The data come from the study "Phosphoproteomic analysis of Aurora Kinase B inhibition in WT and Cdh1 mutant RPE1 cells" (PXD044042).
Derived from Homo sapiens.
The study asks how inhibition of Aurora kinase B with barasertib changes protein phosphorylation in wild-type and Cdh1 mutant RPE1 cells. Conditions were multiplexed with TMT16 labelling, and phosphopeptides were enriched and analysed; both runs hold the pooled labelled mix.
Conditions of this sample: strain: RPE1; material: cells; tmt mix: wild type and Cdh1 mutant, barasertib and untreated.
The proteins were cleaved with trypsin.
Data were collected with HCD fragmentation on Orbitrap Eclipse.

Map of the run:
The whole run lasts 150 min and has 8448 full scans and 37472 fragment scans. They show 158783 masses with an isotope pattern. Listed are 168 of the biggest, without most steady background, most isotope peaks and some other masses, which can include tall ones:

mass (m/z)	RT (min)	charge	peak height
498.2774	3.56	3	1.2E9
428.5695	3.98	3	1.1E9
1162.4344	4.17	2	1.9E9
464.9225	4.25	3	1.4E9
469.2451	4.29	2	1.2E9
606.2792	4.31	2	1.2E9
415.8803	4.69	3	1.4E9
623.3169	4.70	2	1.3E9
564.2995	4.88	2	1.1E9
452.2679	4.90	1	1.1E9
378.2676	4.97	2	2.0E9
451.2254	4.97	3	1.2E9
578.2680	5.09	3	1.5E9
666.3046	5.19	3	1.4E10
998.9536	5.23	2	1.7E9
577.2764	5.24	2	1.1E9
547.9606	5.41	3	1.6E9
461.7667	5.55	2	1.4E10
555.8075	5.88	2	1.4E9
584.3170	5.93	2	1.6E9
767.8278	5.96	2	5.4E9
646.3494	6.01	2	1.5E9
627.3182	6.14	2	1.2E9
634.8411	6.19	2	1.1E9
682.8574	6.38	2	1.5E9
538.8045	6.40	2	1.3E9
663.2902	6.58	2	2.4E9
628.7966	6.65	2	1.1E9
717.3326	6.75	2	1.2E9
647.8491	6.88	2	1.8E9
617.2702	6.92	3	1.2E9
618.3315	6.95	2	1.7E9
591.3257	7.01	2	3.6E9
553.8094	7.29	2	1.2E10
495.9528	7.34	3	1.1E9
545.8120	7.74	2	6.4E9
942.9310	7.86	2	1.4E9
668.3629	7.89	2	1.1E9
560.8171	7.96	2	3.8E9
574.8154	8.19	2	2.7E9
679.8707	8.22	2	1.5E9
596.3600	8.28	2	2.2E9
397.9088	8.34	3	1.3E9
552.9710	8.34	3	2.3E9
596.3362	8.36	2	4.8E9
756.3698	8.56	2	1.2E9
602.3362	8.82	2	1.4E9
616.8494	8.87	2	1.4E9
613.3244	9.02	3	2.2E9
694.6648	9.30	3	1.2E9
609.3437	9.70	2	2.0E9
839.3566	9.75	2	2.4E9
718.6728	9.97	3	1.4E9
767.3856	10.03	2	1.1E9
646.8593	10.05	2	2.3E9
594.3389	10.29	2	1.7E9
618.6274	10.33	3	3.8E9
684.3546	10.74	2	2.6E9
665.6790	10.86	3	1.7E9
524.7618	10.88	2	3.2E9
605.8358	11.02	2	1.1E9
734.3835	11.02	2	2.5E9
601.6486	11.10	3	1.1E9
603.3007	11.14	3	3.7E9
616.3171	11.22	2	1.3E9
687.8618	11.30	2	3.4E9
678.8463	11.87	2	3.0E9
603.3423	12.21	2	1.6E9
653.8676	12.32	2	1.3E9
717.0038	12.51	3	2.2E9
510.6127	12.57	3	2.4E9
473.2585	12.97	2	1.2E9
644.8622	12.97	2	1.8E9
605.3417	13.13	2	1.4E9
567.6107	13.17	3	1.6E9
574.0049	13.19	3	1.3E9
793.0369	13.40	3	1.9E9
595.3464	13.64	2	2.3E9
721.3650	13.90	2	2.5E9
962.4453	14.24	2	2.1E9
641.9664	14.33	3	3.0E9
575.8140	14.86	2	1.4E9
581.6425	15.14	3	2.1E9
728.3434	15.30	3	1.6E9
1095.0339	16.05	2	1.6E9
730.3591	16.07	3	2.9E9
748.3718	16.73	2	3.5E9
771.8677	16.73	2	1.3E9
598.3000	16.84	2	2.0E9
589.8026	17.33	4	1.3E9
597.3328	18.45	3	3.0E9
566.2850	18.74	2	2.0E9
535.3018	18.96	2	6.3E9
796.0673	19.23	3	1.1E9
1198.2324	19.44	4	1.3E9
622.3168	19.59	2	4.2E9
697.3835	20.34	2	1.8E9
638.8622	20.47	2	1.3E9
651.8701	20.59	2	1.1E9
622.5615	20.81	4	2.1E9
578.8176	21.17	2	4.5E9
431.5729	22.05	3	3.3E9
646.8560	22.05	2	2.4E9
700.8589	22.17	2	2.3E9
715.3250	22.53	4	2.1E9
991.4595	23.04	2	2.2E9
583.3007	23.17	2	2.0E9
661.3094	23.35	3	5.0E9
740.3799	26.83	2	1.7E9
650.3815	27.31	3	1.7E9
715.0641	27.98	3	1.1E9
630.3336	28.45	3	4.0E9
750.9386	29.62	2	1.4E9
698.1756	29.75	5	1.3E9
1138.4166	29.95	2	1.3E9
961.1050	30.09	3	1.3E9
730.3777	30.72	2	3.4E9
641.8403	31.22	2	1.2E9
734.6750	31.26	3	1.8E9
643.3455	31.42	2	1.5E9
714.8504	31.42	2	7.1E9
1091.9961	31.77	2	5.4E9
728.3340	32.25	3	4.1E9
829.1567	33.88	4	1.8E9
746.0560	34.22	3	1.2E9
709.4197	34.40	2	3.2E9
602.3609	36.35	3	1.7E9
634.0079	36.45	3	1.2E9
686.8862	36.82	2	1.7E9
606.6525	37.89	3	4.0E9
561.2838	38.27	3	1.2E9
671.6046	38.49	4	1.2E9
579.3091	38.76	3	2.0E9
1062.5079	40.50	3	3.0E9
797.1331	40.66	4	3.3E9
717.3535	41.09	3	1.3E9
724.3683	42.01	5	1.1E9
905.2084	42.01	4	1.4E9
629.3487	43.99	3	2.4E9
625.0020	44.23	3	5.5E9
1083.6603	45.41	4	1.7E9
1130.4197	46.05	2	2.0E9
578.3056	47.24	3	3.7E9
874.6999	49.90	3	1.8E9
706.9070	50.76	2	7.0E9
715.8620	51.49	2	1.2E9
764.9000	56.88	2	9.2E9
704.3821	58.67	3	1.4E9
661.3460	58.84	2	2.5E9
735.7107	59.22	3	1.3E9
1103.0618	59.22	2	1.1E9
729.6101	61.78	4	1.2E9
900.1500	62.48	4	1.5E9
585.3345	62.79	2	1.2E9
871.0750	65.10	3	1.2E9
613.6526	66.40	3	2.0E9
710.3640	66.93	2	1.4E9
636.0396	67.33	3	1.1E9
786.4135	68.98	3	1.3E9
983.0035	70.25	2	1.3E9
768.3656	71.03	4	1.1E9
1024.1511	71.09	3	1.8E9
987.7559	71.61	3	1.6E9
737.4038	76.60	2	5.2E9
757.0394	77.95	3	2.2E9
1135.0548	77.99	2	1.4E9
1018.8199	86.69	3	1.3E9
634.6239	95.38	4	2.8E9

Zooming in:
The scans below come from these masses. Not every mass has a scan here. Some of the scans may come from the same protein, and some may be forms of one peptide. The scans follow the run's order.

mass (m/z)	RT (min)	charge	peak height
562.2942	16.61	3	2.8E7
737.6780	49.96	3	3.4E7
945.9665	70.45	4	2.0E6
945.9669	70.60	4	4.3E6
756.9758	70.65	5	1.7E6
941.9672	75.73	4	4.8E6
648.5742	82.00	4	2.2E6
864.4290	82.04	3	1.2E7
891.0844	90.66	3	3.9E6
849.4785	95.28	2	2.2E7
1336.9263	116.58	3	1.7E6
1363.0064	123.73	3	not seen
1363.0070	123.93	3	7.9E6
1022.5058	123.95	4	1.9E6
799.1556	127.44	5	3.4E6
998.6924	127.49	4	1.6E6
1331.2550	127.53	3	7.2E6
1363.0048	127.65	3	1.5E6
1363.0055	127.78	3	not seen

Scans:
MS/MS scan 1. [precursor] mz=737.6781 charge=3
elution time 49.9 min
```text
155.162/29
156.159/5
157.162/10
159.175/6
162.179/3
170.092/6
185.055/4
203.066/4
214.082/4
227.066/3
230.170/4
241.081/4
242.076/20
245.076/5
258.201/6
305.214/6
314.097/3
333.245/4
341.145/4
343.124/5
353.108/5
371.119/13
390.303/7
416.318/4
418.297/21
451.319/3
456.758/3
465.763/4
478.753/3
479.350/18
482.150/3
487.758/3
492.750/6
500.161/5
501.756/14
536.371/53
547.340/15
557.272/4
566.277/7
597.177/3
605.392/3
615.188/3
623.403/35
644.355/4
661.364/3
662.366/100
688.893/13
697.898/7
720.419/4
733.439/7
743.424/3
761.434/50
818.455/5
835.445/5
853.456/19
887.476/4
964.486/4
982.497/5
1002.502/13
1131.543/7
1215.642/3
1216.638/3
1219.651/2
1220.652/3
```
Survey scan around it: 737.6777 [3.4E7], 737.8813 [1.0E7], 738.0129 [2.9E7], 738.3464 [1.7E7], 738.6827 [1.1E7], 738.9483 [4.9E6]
Interpretation: no confident match

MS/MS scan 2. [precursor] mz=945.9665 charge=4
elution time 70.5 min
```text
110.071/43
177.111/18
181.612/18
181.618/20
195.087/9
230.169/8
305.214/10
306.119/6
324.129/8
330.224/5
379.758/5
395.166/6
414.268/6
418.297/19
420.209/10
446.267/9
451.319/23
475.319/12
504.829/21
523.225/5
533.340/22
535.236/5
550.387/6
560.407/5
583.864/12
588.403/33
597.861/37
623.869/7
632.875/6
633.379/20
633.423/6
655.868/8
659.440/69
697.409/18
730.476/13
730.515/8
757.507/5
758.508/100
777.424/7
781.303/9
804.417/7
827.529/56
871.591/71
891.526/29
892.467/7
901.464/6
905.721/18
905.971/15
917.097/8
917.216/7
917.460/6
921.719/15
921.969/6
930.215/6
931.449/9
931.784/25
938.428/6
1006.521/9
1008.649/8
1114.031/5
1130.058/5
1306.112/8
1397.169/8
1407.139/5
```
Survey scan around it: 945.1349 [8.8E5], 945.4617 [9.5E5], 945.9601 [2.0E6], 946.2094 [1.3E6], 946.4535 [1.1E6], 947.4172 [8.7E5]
Interpretation: [TMTpro]-LGLAVIHGEAQC[Carbamidomethyl]TELDMDDGRHS[Phospho]PPM[Oxidation]VK[TMTpro]
Assignment confidence: near certain, 99%
Competing matches: none in contention
Fragment matches: 110.071 imm H; 195.087 HG internal; 305.214 cleaved tag; 306.119 HGE-H2O internal; 324.129 HGE internal; 395.166 HGEA internal; 414.268 y5-CH4SO 2+; 418.297 b1; 446.267 y5 2+; 451.319 y1; 475.319 b2; 504.829 b7 2+; 533.340 b8 2+; 550.387 y2; 560.407 a3; 588.403 b3; 597.861 b9 2+; 633.379 b10 2+; 633.423 y3-CH4SO; 655.868 y9-H3PO4 2+; 659.440 b4; 697.409 b11 2+; 730.476 y4-CH4SO; 730.515 a5; 758.508 b5; 777.424 b12 2+; 827.529 y5-CH4SO; 871.591 b6; 891.526 y5; 892.467 b14 2+; 1006.521 b16 2+; 1008.649 b7

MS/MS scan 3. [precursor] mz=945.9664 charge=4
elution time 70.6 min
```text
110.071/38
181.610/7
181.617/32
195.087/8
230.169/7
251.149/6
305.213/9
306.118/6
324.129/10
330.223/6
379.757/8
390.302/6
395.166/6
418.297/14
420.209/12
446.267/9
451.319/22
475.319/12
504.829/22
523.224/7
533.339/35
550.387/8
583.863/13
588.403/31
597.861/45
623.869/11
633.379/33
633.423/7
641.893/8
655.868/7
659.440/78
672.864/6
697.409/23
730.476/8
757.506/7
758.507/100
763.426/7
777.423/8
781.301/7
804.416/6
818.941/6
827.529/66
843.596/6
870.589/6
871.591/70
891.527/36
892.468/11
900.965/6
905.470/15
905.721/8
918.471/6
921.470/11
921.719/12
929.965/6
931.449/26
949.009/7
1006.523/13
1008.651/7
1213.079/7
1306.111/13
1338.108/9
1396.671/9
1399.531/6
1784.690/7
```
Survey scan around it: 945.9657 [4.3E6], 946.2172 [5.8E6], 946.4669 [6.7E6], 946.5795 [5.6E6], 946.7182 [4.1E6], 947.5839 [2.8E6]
Same precursor as scan 2 and at about the same time. The peaks in common include scan 2's b11 2+, b12 2+, b14 2+, b16 2+, y1, y2, y5 and y5 2+.
Interpretation: [TMTpro]-LGLAVIHGEAQC[Carbamidomethyl]TELDMDDGRHS[Phospho]PPM[Oxidation]VK[TMTpro]
Assignment confidence: near certain, 99%
Competing matches: none in contention
Fragment matches: 110.071 imm H; 195.087 HG internal; 251.149 IH internal; 305.213 cleaved tag; 306.118 HGE-H2O internal; 324.129 HGE internal; 390.302 a1; 395.166 HGEA internal; 418.297 b1; 446.267 y5 2+; 451.319 y1; 475.319 b2; 504.829 b7 2+; 533.339 b8 2+; 550.387 y2; 588.403 b3; 597.861 b9 2+; 633.379 b10 2+; 633.423 y3-CH4SO; 655.868 y9-H3PO4 2+; 659.440 b4; 697.409 b11 2+; 730.476 y4-CH4SO; 758.507 b5; 777.423 b12 2+; 818.941 b13-H2O 2+; 827.529 y5-CH4SO; 843.596 a6; 871.591 b6; 891.527 y5; 892.468 b14 2+; 921.470 parent-H3PO4 4+; 921.719 parent-H3PO4 4+ iso1; 929.965 parent-CH4SO 4+; 949.009 b15 2+; 1006.523 b16 2+; 1008.651 b7; 1338.108 y21-H3PO4 2+; 1396.671 b23-H3PO4 2+

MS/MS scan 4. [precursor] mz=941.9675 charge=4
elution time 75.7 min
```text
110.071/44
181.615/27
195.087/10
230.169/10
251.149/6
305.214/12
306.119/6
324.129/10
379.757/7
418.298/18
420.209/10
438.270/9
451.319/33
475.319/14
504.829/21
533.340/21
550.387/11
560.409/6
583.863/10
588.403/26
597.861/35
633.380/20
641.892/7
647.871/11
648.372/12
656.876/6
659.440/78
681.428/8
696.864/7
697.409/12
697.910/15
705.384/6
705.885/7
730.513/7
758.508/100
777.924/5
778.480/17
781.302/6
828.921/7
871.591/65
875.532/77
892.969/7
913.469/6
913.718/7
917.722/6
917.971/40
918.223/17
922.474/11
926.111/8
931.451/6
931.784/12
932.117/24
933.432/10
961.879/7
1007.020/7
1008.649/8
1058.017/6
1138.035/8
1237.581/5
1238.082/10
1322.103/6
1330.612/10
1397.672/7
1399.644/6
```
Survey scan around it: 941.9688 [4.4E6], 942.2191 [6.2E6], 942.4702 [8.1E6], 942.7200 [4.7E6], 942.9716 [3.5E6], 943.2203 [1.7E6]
Relative to scan 3, this peptide measures about 16.00 Da lighter. Recurring here: that scan's b7, b7 2+, b8 2+, b9 2+, b10 2+, b11 2+, y1 and y2. Shifted by that mass, divided by the ion's charge: that scan's y5 to 875.532, y5 2+ to 438.270.
Interpretation: [TMTpro]-LGLAVIHGEAQC[Carbamidomethyl]TELDMDDGRHS[Phospho]PPMVK[TMTpro]
Assignment confidence: near certain, 98%
Competing matches: none in contention
Fragment matches: 110.071 imm H; 195.087 HG internal; 251.149 IH internal; 305.214 cleaved tag; 306.119 HGE-H2O internal; 324.129 HGE internal; 418.298 b1; 438.270 y5 2+; 451.319 y1; 475.319 b2; 504.829 b7 2+; 533.340 b8 2+; 550.387 y2; 560.409 a3; 588.403 b3; 597.861 b9 2+; 633.380 b10 2+; 647.871 y9-H3PO4 2+; 648.372 y9-H3PO4 2+ iso1; 659.440 b4; 681.428 y3; 696.864 y9 2+; 697.409 b11 2+; 697.910 b11 2+ iso1; 705.384 y10-H3PO4 2+; 705.885 y10-H3PO4 2+ iso1; 730.513 a5; 758.508 b5; 778.480 y4; 871.591 b6; 875.532 y5; 1008.649 b7

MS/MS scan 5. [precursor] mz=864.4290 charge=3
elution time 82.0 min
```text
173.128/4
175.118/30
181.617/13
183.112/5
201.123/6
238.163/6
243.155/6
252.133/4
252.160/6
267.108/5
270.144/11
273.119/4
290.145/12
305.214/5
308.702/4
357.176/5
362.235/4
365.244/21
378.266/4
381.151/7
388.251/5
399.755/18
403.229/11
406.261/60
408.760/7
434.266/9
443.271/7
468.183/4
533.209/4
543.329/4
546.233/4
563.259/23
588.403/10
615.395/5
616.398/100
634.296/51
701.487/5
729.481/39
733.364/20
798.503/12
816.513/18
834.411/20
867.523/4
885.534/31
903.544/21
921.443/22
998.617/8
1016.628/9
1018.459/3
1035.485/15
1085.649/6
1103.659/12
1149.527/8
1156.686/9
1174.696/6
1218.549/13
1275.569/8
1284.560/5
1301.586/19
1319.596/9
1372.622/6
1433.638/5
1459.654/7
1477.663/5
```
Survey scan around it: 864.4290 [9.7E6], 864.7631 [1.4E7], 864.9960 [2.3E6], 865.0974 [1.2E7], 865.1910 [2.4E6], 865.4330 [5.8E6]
Interpretation: [TMTpro]-TPLLSSLSATS[Phospho]NNSTVAC[Carbamidomethyl]IDR
Assignment confidence: very likely, 95%
Competing matches: none in contention
Fragment matches: 173.128 LS-CO internal; 175.118 y1; 183.112 LS-H2O internal; 201.123 LS internal; 273.119 y2-NH3; 290.145 y2; 305.214 cleaved tag; 378.266 a1; 403.229 y3; 406.261 b1; 546.233 y4-NH3; 563.259 y4; 588.403 a3; 616.398 b3; 634.296 y5; 701.487 a4; 729.481 b4; 733.364 y6; 798.503 b5-H2O; 816.513 b5; 834.411 y7; 885.534 b6-H2O; 903.544 b6; 921.443 y8; 998.617 b7-H2O; 1016.628 b7; 1018.459 y9-NH3; 1035.485 y9; 1085.649 b8-H2O; 1103.659 b8; 1149.527 y10; 1156.686 b9-H2O; 1174.696 b9; 1218.549 y11-H3PO4; 1319.596 y12-H3PO4; 1477.663 y14-H3PO4

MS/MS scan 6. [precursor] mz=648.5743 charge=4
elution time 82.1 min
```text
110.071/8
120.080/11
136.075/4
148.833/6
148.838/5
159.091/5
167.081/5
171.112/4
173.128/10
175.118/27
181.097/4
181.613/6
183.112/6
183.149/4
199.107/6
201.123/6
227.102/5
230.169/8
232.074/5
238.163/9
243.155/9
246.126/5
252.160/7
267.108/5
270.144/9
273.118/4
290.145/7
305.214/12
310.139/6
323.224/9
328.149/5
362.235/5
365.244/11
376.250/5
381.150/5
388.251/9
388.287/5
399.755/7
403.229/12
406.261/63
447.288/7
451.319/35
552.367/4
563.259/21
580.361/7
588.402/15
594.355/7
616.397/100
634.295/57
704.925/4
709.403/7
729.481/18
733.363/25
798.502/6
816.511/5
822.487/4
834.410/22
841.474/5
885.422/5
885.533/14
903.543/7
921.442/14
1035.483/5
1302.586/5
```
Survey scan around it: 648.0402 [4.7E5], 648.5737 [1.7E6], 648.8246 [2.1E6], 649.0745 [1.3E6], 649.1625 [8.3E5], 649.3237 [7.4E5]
Interpretation: [TMTpro]-TPLLSSLS[Phospho]ATSNNSTVAC[Carbamidomethyl]IDR
Assignment confidence: toss-up, 45%
Competing matches: [TMTpro]-TPLLSSLSATS[Phospho]NNSTVAC[Carbamidomethyl]IDR [long shot, 30%]; [TMTpro]-TPLLSSLSAT[Phospho]SNNSTVAC[Carbamidomethyl]IDR [long shot, 20%]
Too few site-determining ions to place the modification firmly.
Fragment matches (top candidate): 171.112 VA internal; 173.128 LS-CO internal; 175.118 y1; 183.112 LS-H2O internal; 201.123 LS internal; 232.074 AC[Carbamidomethyl] internal; 273.118 y2-NH3; 290.145 y2; 305.214 cleaved tag; 403.229 y3; 406.261 b1; 563.259 y4; 588.402 a3; 616.397 b3; 634.295 y5; 729.481 b4; 733.363 y6; 798.502 b5-H2O; 816.511 b5; 834.410 y7; 885.533 b6-H2O; 903.543 b6; 921.442 y8; 1035.483 y9

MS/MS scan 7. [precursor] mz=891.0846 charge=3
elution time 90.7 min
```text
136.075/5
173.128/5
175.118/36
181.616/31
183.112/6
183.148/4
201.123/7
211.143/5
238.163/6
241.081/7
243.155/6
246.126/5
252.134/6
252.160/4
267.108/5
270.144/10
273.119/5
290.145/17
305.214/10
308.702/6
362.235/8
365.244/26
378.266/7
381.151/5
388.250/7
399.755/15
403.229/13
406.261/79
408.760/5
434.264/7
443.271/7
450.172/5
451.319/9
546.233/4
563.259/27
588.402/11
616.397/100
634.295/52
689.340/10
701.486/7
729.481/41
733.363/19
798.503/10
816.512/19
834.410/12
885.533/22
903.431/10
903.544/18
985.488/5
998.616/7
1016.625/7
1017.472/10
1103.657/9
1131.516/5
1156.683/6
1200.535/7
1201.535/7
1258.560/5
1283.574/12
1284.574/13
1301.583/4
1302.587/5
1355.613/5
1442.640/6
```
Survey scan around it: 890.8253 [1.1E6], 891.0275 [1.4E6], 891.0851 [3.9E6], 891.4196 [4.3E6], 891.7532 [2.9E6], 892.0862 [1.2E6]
Compared with scan 5, this peptide measures about 79.97 Da heavier. Shared peaks include scan 5's b8, y1, y2, y3, y4, y5, y6 and y7.
Interpretation: [TMTpro]-TPLLSSLSATS[Phospho]NNS[Phospho]TVAC[Carbamidomethyl]IDR
Assignment confidence: likely, 70%
Competing matches: [TMTpro]-TPLLSSLSAT[Phospho]SNNS[Phospho]TVAC[Carbamidomethyl]IDR [long shot, 20%]
Too few site-determining ions to place the modification firmly.
Fragment matches (top candidate): 173.128 LS-CO internal; 175.118 y1; 183.112 LS-H2O internal; 183.148 PL-CO internal; 201.123 LS internal; 211.143 PL internal; 273.119 y2-NH3; 290.145 y2; 305.214 cleaved tag; 378.266 a1; 403.229 y3; 406.261 b1; 546.233 y4-NH3; 563.259 y4; 588.402 a3; 616.397 b3; 634.295 y5; 701.486 a4; 729.481 b4; 733.363 y6; 798.503 b5-H2O; 816.512 b5; 834.410 y7; 885.533 b6-H2O; 903.431 y8-H3PO4; 903.544 b6; 998.616 b7-H2O; 1016.625 b7; 1017.472 y9-H3PO4; 1103.657 b8; 1131.516 y10-H3PO4; 1156.683 b9-H2O

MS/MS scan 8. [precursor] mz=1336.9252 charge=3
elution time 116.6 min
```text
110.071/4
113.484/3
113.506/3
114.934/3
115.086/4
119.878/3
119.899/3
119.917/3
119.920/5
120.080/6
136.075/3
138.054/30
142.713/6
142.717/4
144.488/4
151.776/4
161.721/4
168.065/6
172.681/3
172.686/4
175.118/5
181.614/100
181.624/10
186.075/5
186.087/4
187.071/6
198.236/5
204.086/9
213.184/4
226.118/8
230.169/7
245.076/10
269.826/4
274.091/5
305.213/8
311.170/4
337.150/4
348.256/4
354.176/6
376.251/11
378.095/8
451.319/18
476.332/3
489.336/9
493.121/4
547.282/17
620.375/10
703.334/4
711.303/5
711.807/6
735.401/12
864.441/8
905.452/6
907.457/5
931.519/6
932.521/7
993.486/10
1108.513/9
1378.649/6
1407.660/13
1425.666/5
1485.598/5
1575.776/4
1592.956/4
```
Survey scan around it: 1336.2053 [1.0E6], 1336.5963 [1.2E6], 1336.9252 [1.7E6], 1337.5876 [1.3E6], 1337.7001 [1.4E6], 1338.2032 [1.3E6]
Interpretation: [TMTpro]-ALMDEEDM[Oxidation]DDVVDADEYLIPQQGFFSS[Phospho]PSTSR with an M+1 precursor
Assignment confidence: likely, 75%
Competing matches: [TMTpro]-ALMDEEDM[Oxidation]DDVVDADEYLIPQQGFFS[Phospho]SPSTSR with an M+1 precursor [long shot, 15%]
Too few site-determining ions to place the modification firmly.
Fragment matches (top candidate): 120.080 imm F; 136.075 imm Y; 175.118 y1; 305.213 cleaved tag; 348.256 a1; 354.176 PQQ internal; 376.251 b1; 378.095 DM[Oxidation]D internal; 489.336 b2; 493.121 DM[Oxidation]DD internal; 547.282 y5; 620.375 b3; 703.334 y7-H3PO4; 735.401 b4; 864.441 b5; 993.486 b6; 1108.513 b7; 1407.660 y13-H3PO4; 1485.598 b10

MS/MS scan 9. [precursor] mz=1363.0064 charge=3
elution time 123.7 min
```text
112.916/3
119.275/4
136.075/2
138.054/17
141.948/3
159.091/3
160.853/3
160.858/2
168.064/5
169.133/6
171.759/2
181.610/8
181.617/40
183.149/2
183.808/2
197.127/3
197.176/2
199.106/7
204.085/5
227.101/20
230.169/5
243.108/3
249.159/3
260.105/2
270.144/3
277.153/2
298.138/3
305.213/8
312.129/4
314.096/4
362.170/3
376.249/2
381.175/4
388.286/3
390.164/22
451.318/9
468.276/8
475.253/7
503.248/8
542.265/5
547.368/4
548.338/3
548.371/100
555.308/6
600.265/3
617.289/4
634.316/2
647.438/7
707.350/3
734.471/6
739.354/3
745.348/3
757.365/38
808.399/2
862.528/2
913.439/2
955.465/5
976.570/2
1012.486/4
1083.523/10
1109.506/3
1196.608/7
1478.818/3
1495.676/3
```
Interpretation: [TMTpro]-YSSDPTGALTEDS[Phospho]IDDTFLPVPEYINQSVPK[TMTpro]
Assignment confidence: toss-up, 40%
Competing matches: [TMTpro]-YSSDPTGALT[Phospho]EDSIDDTFLPVPEYINQSVPK[TMTpro] [long shot, 25%]; [TMTpro]-YSSDPTGALTEDSIDDT[Phospho]FLPVPEYINQSVPK[TMTpro] [long shot, 20%]
Too few site-determining ions to place the modification firmly.
Fragment matches (top candidate): 136.075 imm Y; 169.133 PV-CO internal; 197.127 PV internal; 199.106 PT internal; 227.101 PE internal; 243.108 NQ internal; 249.159 YI-CO internal; 277.153 YI internal; 305.213 cleaved tag; 390.164 PEY internal; 451.318 y1; 468.276 b1; 503.248 PEYI internal; 548.371 y2; 555.308 b2; 617.289 PEYIN internal; 647.438 y3; 734.471 y4; 739.354 b4-H2O; 745.348 PEYINQ internal; 757.365 b4; 862.528 y5; 955.465 b6; 976.570 y6; 1012.486 b7; 1083.523 b8; 1196.608 b9; 1478.818 y10

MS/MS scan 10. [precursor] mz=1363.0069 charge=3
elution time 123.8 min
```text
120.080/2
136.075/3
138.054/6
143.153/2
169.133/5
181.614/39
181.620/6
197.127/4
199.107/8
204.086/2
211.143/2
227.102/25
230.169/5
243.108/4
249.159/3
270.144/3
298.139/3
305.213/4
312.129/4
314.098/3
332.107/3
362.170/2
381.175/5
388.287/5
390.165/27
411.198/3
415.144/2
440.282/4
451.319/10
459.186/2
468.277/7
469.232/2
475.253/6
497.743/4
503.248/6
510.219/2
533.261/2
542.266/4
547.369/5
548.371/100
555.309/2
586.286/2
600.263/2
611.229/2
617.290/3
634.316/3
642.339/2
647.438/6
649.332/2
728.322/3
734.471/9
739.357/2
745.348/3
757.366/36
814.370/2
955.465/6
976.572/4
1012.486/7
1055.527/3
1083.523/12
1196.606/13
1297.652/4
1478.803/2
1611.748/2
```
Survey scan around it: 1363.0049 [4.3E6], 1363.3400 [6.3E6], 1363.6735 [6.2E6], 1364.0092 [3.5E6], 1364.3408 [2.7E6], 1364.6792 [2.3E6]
Interpretation: [TMTpro]-YSSDPTGALTEDS[Phospho]IDDTFLPVPEYINQSVPK[TMTpro]
Assignment confidence: toss-up, 55%
Competing matches: [TMTpro]-YSSDPTGALTEDSIDDT[Phospho]FLPVPEYINQSVPK[TMTpro] [long shot, 35%]; [TMTpro]-YSSDPTGALTEDSIDDTFLPVPEY[Phospho]INQSVPK[TMTpro] [long shot, 10%]
Too few site-determining ions to place the modification firmly.
Fragment matches (top candidate): 120.080 imm F; 136.075 imm Y; 169.133 PV-CO internal; 197.127 PV internal; 199.107 PT internal; 211.143 LP internal; 227.102 PE internal; 243.108 NQ internal; 305.213 cleaved tag; 314.098 DDT-H2O internal; 332.107 DDT internal; 390.165 PEY internal; 440.282 a1; 451.319 y1; 468.277 b1; 503.248 PEYI internal; 548.371 y2; 555.309 b2; 586.286 PVPEY internal; 617.290 PEYIN internal; 642.339 b3; 647.438 y3; 734.471 y4; 739.357 b4-H2O; 745.348 PEYINQ internal; 757.366 b4; 955.465 b6; 976.572 y6; 1012.486 b7; 1055.527 a8; 1083.523 b8; 1196.606 b9; 1297.652 b10; 1478.803 y10

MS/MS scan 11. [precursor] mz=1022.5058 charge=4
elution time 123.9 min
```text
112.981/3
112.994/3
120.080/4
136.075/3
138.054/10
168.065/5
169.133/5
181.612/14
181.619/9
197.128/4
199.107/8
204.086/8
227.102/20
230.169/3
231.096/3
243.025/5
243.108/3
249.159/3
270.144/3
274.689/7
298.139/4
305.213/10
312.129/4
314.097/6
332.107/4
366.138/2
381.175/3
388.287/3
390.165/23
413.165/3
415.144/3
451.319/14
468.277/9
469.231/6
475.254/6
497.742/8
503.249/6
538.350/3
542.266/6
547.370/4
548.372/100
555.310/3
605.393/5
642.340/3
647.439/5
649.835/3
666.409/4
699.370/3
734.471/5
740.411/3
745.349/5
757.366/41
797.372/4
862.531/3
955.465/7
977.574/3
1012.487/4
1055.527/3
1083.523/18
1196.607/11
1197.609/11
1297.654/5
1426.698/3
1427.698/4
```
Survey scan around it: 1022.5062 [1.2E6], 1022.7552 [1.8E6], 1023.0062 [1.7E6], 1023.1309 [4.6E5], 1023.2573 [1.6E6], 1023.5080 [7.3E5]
Interpretation: [TMTpro]-YSSDPTGALTEDS[Phospho]IDDTFLPVPEYINQSVPK[TMTpro]
Assignment confidence: toss-up, 40%
Competing matches: [TMTpro]-YSSDPTGALTEDSIDDTFLPVPEY[Phospho]INQSVPK[TMTpro] [toss-up, 40%]; [TMTpro]-YSSDPTGALTEDSIDDT[Phospho]FLPVPEYINQSVPK[TMTpro] [long shot, 20%]
Too few site-determining ions to place the modification firmly.
Fragment matches (top candidate): 120.080 imm F; 136.075 imm Y; 169.133 PV-CO internal; 197.128 PV internal; 199.107 PT internal; 227.102 PE internal; 231.096 TE internal; 243.108 NQ internal; 274.689 y2 2+; 305.213 cleaved tag; 314.097 DDT-H2O internal; 332.107 DDT internal; 390.165 PEY internal; 451.319 y1; 468.277 b1; 503.249 PEYI internal; 548.372 y2; 555.310 b2; 642.340 b3; 647.439 y3; 699.370 PVPEYI internal; 734.471 y4; 745.349 PEYINQ internal; 757.366 b4; 862.531 y5; 955.465 b6; 1012.487 b7; 1055.527 a8; 1083.523 b8; 1196.607 b9; 1197.609 b9 iso1; 1297.654 b10; 1426.698 b11; 1427.698 b11 iso1

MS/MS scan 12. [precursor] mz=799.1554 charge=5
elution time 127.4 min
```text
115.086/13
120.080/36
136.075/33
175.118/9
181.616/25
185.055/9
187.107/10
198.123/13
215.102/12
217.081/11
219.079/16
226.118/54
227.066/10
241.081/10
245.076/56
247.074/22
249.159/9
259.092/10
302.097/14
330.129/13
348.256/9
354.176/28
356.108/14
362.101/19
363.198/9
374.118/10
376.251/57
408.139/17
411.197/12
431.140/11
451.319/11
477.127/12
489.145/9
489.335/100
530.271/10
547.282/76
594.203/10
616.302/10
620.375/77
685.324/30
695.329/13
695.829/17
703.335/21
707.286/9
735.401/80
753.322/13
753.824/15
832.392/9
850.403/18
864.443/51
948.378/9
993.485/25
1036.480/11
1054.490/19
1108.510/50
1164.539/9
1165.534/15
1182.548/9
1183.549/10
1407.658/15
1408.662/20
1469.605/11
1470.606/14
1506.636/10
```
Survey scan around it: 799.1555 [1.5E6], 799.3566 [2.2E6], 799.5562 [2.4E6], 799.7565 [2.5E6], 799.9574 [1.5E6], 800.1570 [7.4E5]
Interpretation: [TMTpro]-ALMDEEDMDDVVDADEYLIPQQGFFSS[Phospho]PSTSR
Assignment confidence: very likely, 95%
Competing matches: none in contention
Fragment matches: 120.080 imm F; 136.075 imm Y; 175.118 y1; 187.107 DV-CO internal; 198.123 PQ-CO internal; 215.102 DV internal; 217.081 DE-CO internal; 219.079 MD-CO internal; 226.118 PQ internal; 227.066 DE-H2O internal; 241.081 EE-H2O internal; 245.076 DE internal; 247.074 MD internal; 259.092 EE internal; 302.097 DAD internal; 330.129 DDV internal; 348.256 a1; 354.176 PQQ internal; 356.108 DEE-H2O internal; 362.101 DMD internal; 363.198 y3; 374.118 DEE internal; 376.251 b1; 408.139 DEY internal; 411.197 PQQG internal; 431.140 DADE internal; 477.127 DMDD internal; 489.145 DEED internal; 489.335 b2; 547.282 y5; 616.302 y6-H3PO4; 620.375 b3; 703.335 y7-H3PO4; 735.401 b4; 753.322 y13 2+; 753.824 y13 2+ iso1; 850.403 y8-H3PO4; 864.443 b5; 948.378 y8; 993.485 b6; 1054.490 y10-H3PO4; 1108.510 b7; 1182.548 y11-H3PO4; 1183.549 y11-H3PO4 iso1; 1407.658 y13-H3PO4; 1408.662 y13-H3PO4 iso1; 1469.605 b10; 1470.606 b10 iso1

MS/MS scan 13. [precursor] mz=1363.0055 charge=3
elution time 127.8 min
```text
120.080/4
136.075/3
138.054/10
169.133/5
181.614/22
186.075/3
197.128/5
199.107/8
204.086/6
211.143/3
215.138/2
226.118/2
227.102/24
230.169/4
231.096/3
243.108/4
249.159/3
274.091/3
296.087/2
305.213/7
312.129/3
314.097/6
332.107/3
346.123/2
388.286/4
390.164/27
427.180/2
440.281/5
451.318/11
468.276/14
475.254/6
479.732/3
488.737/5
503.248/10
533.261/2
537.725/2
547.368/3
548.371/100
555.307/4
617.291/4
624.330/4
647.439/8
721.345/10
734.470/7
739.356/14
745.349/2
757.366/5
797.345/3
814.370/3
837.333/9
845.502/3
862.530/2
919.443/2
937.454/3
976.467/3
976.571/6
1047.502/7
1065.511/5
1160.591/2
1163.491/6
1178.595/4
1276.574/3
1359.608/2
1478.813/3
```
Interpretation: [TMTpro]-YSS[Phospho]DPTGALTEDSIDDTFLPVPEYINQSVPK[TMTpro]
Assignment confidence: likely, 70%
Competing matches: [TMTpro]-YSSDPT[Phospho]GALTEDSIDDTFLPVPEYINQSVPK[TMTpro] [long shot, 15%]
Too few site-determining ions to place the modification firmly.
Fragment matches (top candidate): 120.080 imm F; 136.075 imm Y; 169.133 PV-CO internal; 197.128 PV internal; 199.107 PT internal; 211.143 LP internal; 215.138 LT internal; 227.102 PE internal; 231.096 TE internal; 243.108 NQ internal; 305.213 cleaved tag; 314.097 EDS-H2O internal; 332.107 EDS internal; 346.123 TED internal; 390.164 PEY internal; 440.281 a1; 451.318 y1; 468.276 b1; 503.248 PEYI internal; 548.371 y2; 555.307 b2; 617.291 PEYIN internal; 624.330 b3-H3PO4; 647.439 y3; 734.470 y4; 739.356 b4-H3PO4; 745.349 PEYINQ internal; 837.333 b4; 845.502 y5-NH3; 862.530 y5; 937.454 b6-H3PO4; 976.571 y6; 1065.511 b8-H3PO4; 1163.491 b8; 1178.595 b9-H3PO4; 1276.574 b9; 1359.608 b10-H2O; 1478.813 y10

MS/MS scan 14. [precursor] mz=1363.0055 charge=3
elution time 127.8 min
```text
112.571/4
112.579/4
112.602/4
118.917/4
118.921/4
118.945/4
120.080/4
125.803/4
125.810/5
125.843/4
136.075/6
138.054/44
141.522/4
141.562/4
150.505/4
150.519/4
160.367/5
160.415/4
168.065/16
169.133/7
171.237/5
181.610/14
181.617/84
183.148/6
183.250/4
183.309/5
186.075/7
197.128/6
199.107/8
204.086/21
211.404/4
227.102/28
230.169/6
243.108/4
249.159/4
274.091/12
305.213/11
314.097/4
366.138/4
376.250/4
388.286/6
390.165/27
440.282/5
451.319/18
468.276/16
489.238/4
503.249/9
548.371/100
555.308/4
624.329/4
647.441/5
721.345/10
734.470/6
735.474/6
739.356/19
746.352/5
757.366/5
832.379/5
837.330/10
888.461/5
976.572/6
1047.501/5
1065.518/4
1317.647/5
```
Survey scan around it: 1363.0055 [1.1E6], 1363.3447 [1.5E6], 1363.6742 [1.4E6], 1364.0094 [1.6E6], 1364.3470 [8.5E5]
Interpretation: [TMTpro]-YSS[Phospho]DPTGALTEDSIDDTFLPVPEYINQSVPK[TMTpro]
Assignment confidence: toss-up, 45%
Competing matches: [TMTpro]-YSSDPT[Phospho]GALTEDSIDDTFLPVPEYINQSVPK[TMTpro] [long shot, 20%]; [TMTpro]-YSSDPTGALTEDS[Phospho]IDDTFLPVPEYINQSVPK[TMTpro] [long shot, 10%]; [TMTpro]-YSSDPTGALT[Phospho]EDSIDDTFLPVPEYINQSVPK[TMTpro] [long shot, 5%]
Too few site-determining ions to place the modification firmly.
Fragment matches (top candidate): 120.080 imm F; 136.075 imm Y; 305.213 cleaved tag; 390.165 PEY internal; 440.282 a1; 451.319 y1; 468.276 b1; 503.249 PEYI internal; 548.371 y2; 555.308 b2; 624.329 b3-H3PO4; 647.441 y3; 734.470 y4; 739.356 b4-H3PO4; 837.330 b4; 976.572 y6; 1065.518 b8-H3PO4

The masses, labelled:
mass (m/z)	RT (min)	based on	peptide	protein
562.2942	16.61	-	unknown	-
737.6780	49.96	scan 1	unknown	-
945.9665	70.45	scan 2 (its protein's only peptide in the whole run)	[TMTpro]-LGLAVIHGEAQC[Carbamidomethyl]TELDMDDGRHS[Phospho]PPM[Oxidation]VK[TMTpro]	PRPSAP1 (rests on one peptide)
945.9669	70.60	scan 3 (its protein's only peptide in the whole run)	[TMTpro]-LGLAVIHGEAQC[Carbamidomethyl]TELDMDDGRHS[Phospho]PPM[Oxidation]VK[TMTpro]	PRPSAP1 (rests on one peptide)
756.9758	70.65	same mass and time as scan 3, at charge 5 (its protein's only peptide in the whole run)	[TMTpro]-LGLAVIHGEAQC[Carbamidomethyl]TELDMDDGRHS[Phospho]PPM[Oxidation]VK[TMTpro]	PRPSAP1 (rests on one peptide)
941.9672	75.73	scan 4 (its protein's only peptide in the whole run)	[TMTpro]-LGLAVIHGEAQC[Carbamidomethyl]TELDMDDGRHS[Phospho]PPMVK[TMTpro]	PRPSAP1 (rests on one peptide)
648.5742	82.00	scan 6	[TMTpro]-TPLLSSLS[Phospho]ATSNNSTVAC[Carbamidomethyl]IDR (site uncertain)	EGFR
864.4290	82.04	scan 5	[TMTpro]-TPLLSSLSATS[Phospho]NNSTVAC[Carbamidomethyl]IDR	EGFR
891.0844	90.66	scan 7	[TMTpro]-TPLLSSLSATS[Phospho]NNS[Phospho]TVAC[Carbamidomethyl]IDR (site uncertain)	EGFR
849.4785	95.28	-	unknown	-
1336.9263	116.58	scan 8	[TMTpro]-ALMDEEDM[Oxidation]DDVVDADEYLIPQQGFFSS[Phospho]PSTSR with an M+1 precursor (site uncertain)	EGFR
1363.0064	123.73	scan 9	[TMTpro]-YSSDPTGALTEDS[Phospho]IDDTFLPVPEYINQSVPK[TMTpro] (site uncertain)	EGFR
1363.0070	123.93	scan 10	[TMTpro]-YSSDPTGALTEDS[Phospho]IDDTFLPVPEYINQSVPK[TMTpro] (site uncertain)	EGFR
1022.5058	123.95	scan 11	[TMTpro]-YSSDPTGALTEDS[Phospho]IDDTFLPVPEYINQSVPK[TMTpro] (site uncertain)	EGFR
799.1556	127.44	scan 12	[TMTpro]-ALMDEEDMDDVVDADEYLIPQQGFFSS[Phospho]PSTSR	EGFR
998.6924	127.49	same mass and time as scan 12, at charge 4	[TMTpro]-ALMDEEDMDDVVDADEYLIPQQGFFSS[Phospho]PSTSR	EGFR
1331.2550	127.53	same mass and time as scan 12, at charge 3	[TMTpro]-ALMDEEDMDDVVDADEYLIPQQGFFSS[Phospho]PSTSR	EGFR
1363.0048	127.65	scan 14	[TMTpro]-YSS[Phospho]DPTGALTEDSIDDTFLPVPEYINQSVPK[TMTpro] (only a guess)	EGFR, if the peptide is right
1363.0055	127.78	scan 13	[TMTpro]-YSS[Phospho]DPTGALTEDSIDDTFLPVPEYINQSVPK[TMTpro] (site uncertain)	EGFR

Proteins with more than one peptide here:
- Scans 5, 6, 7, 8, 9, 10, 11, 12 and 13: 3 peptides of Epidermal growth factor receptor (EGFR, P00533). These scans cover residues 1000-1052 and 1069-1099 of its 1210 residues. Scan 14 may belong here too.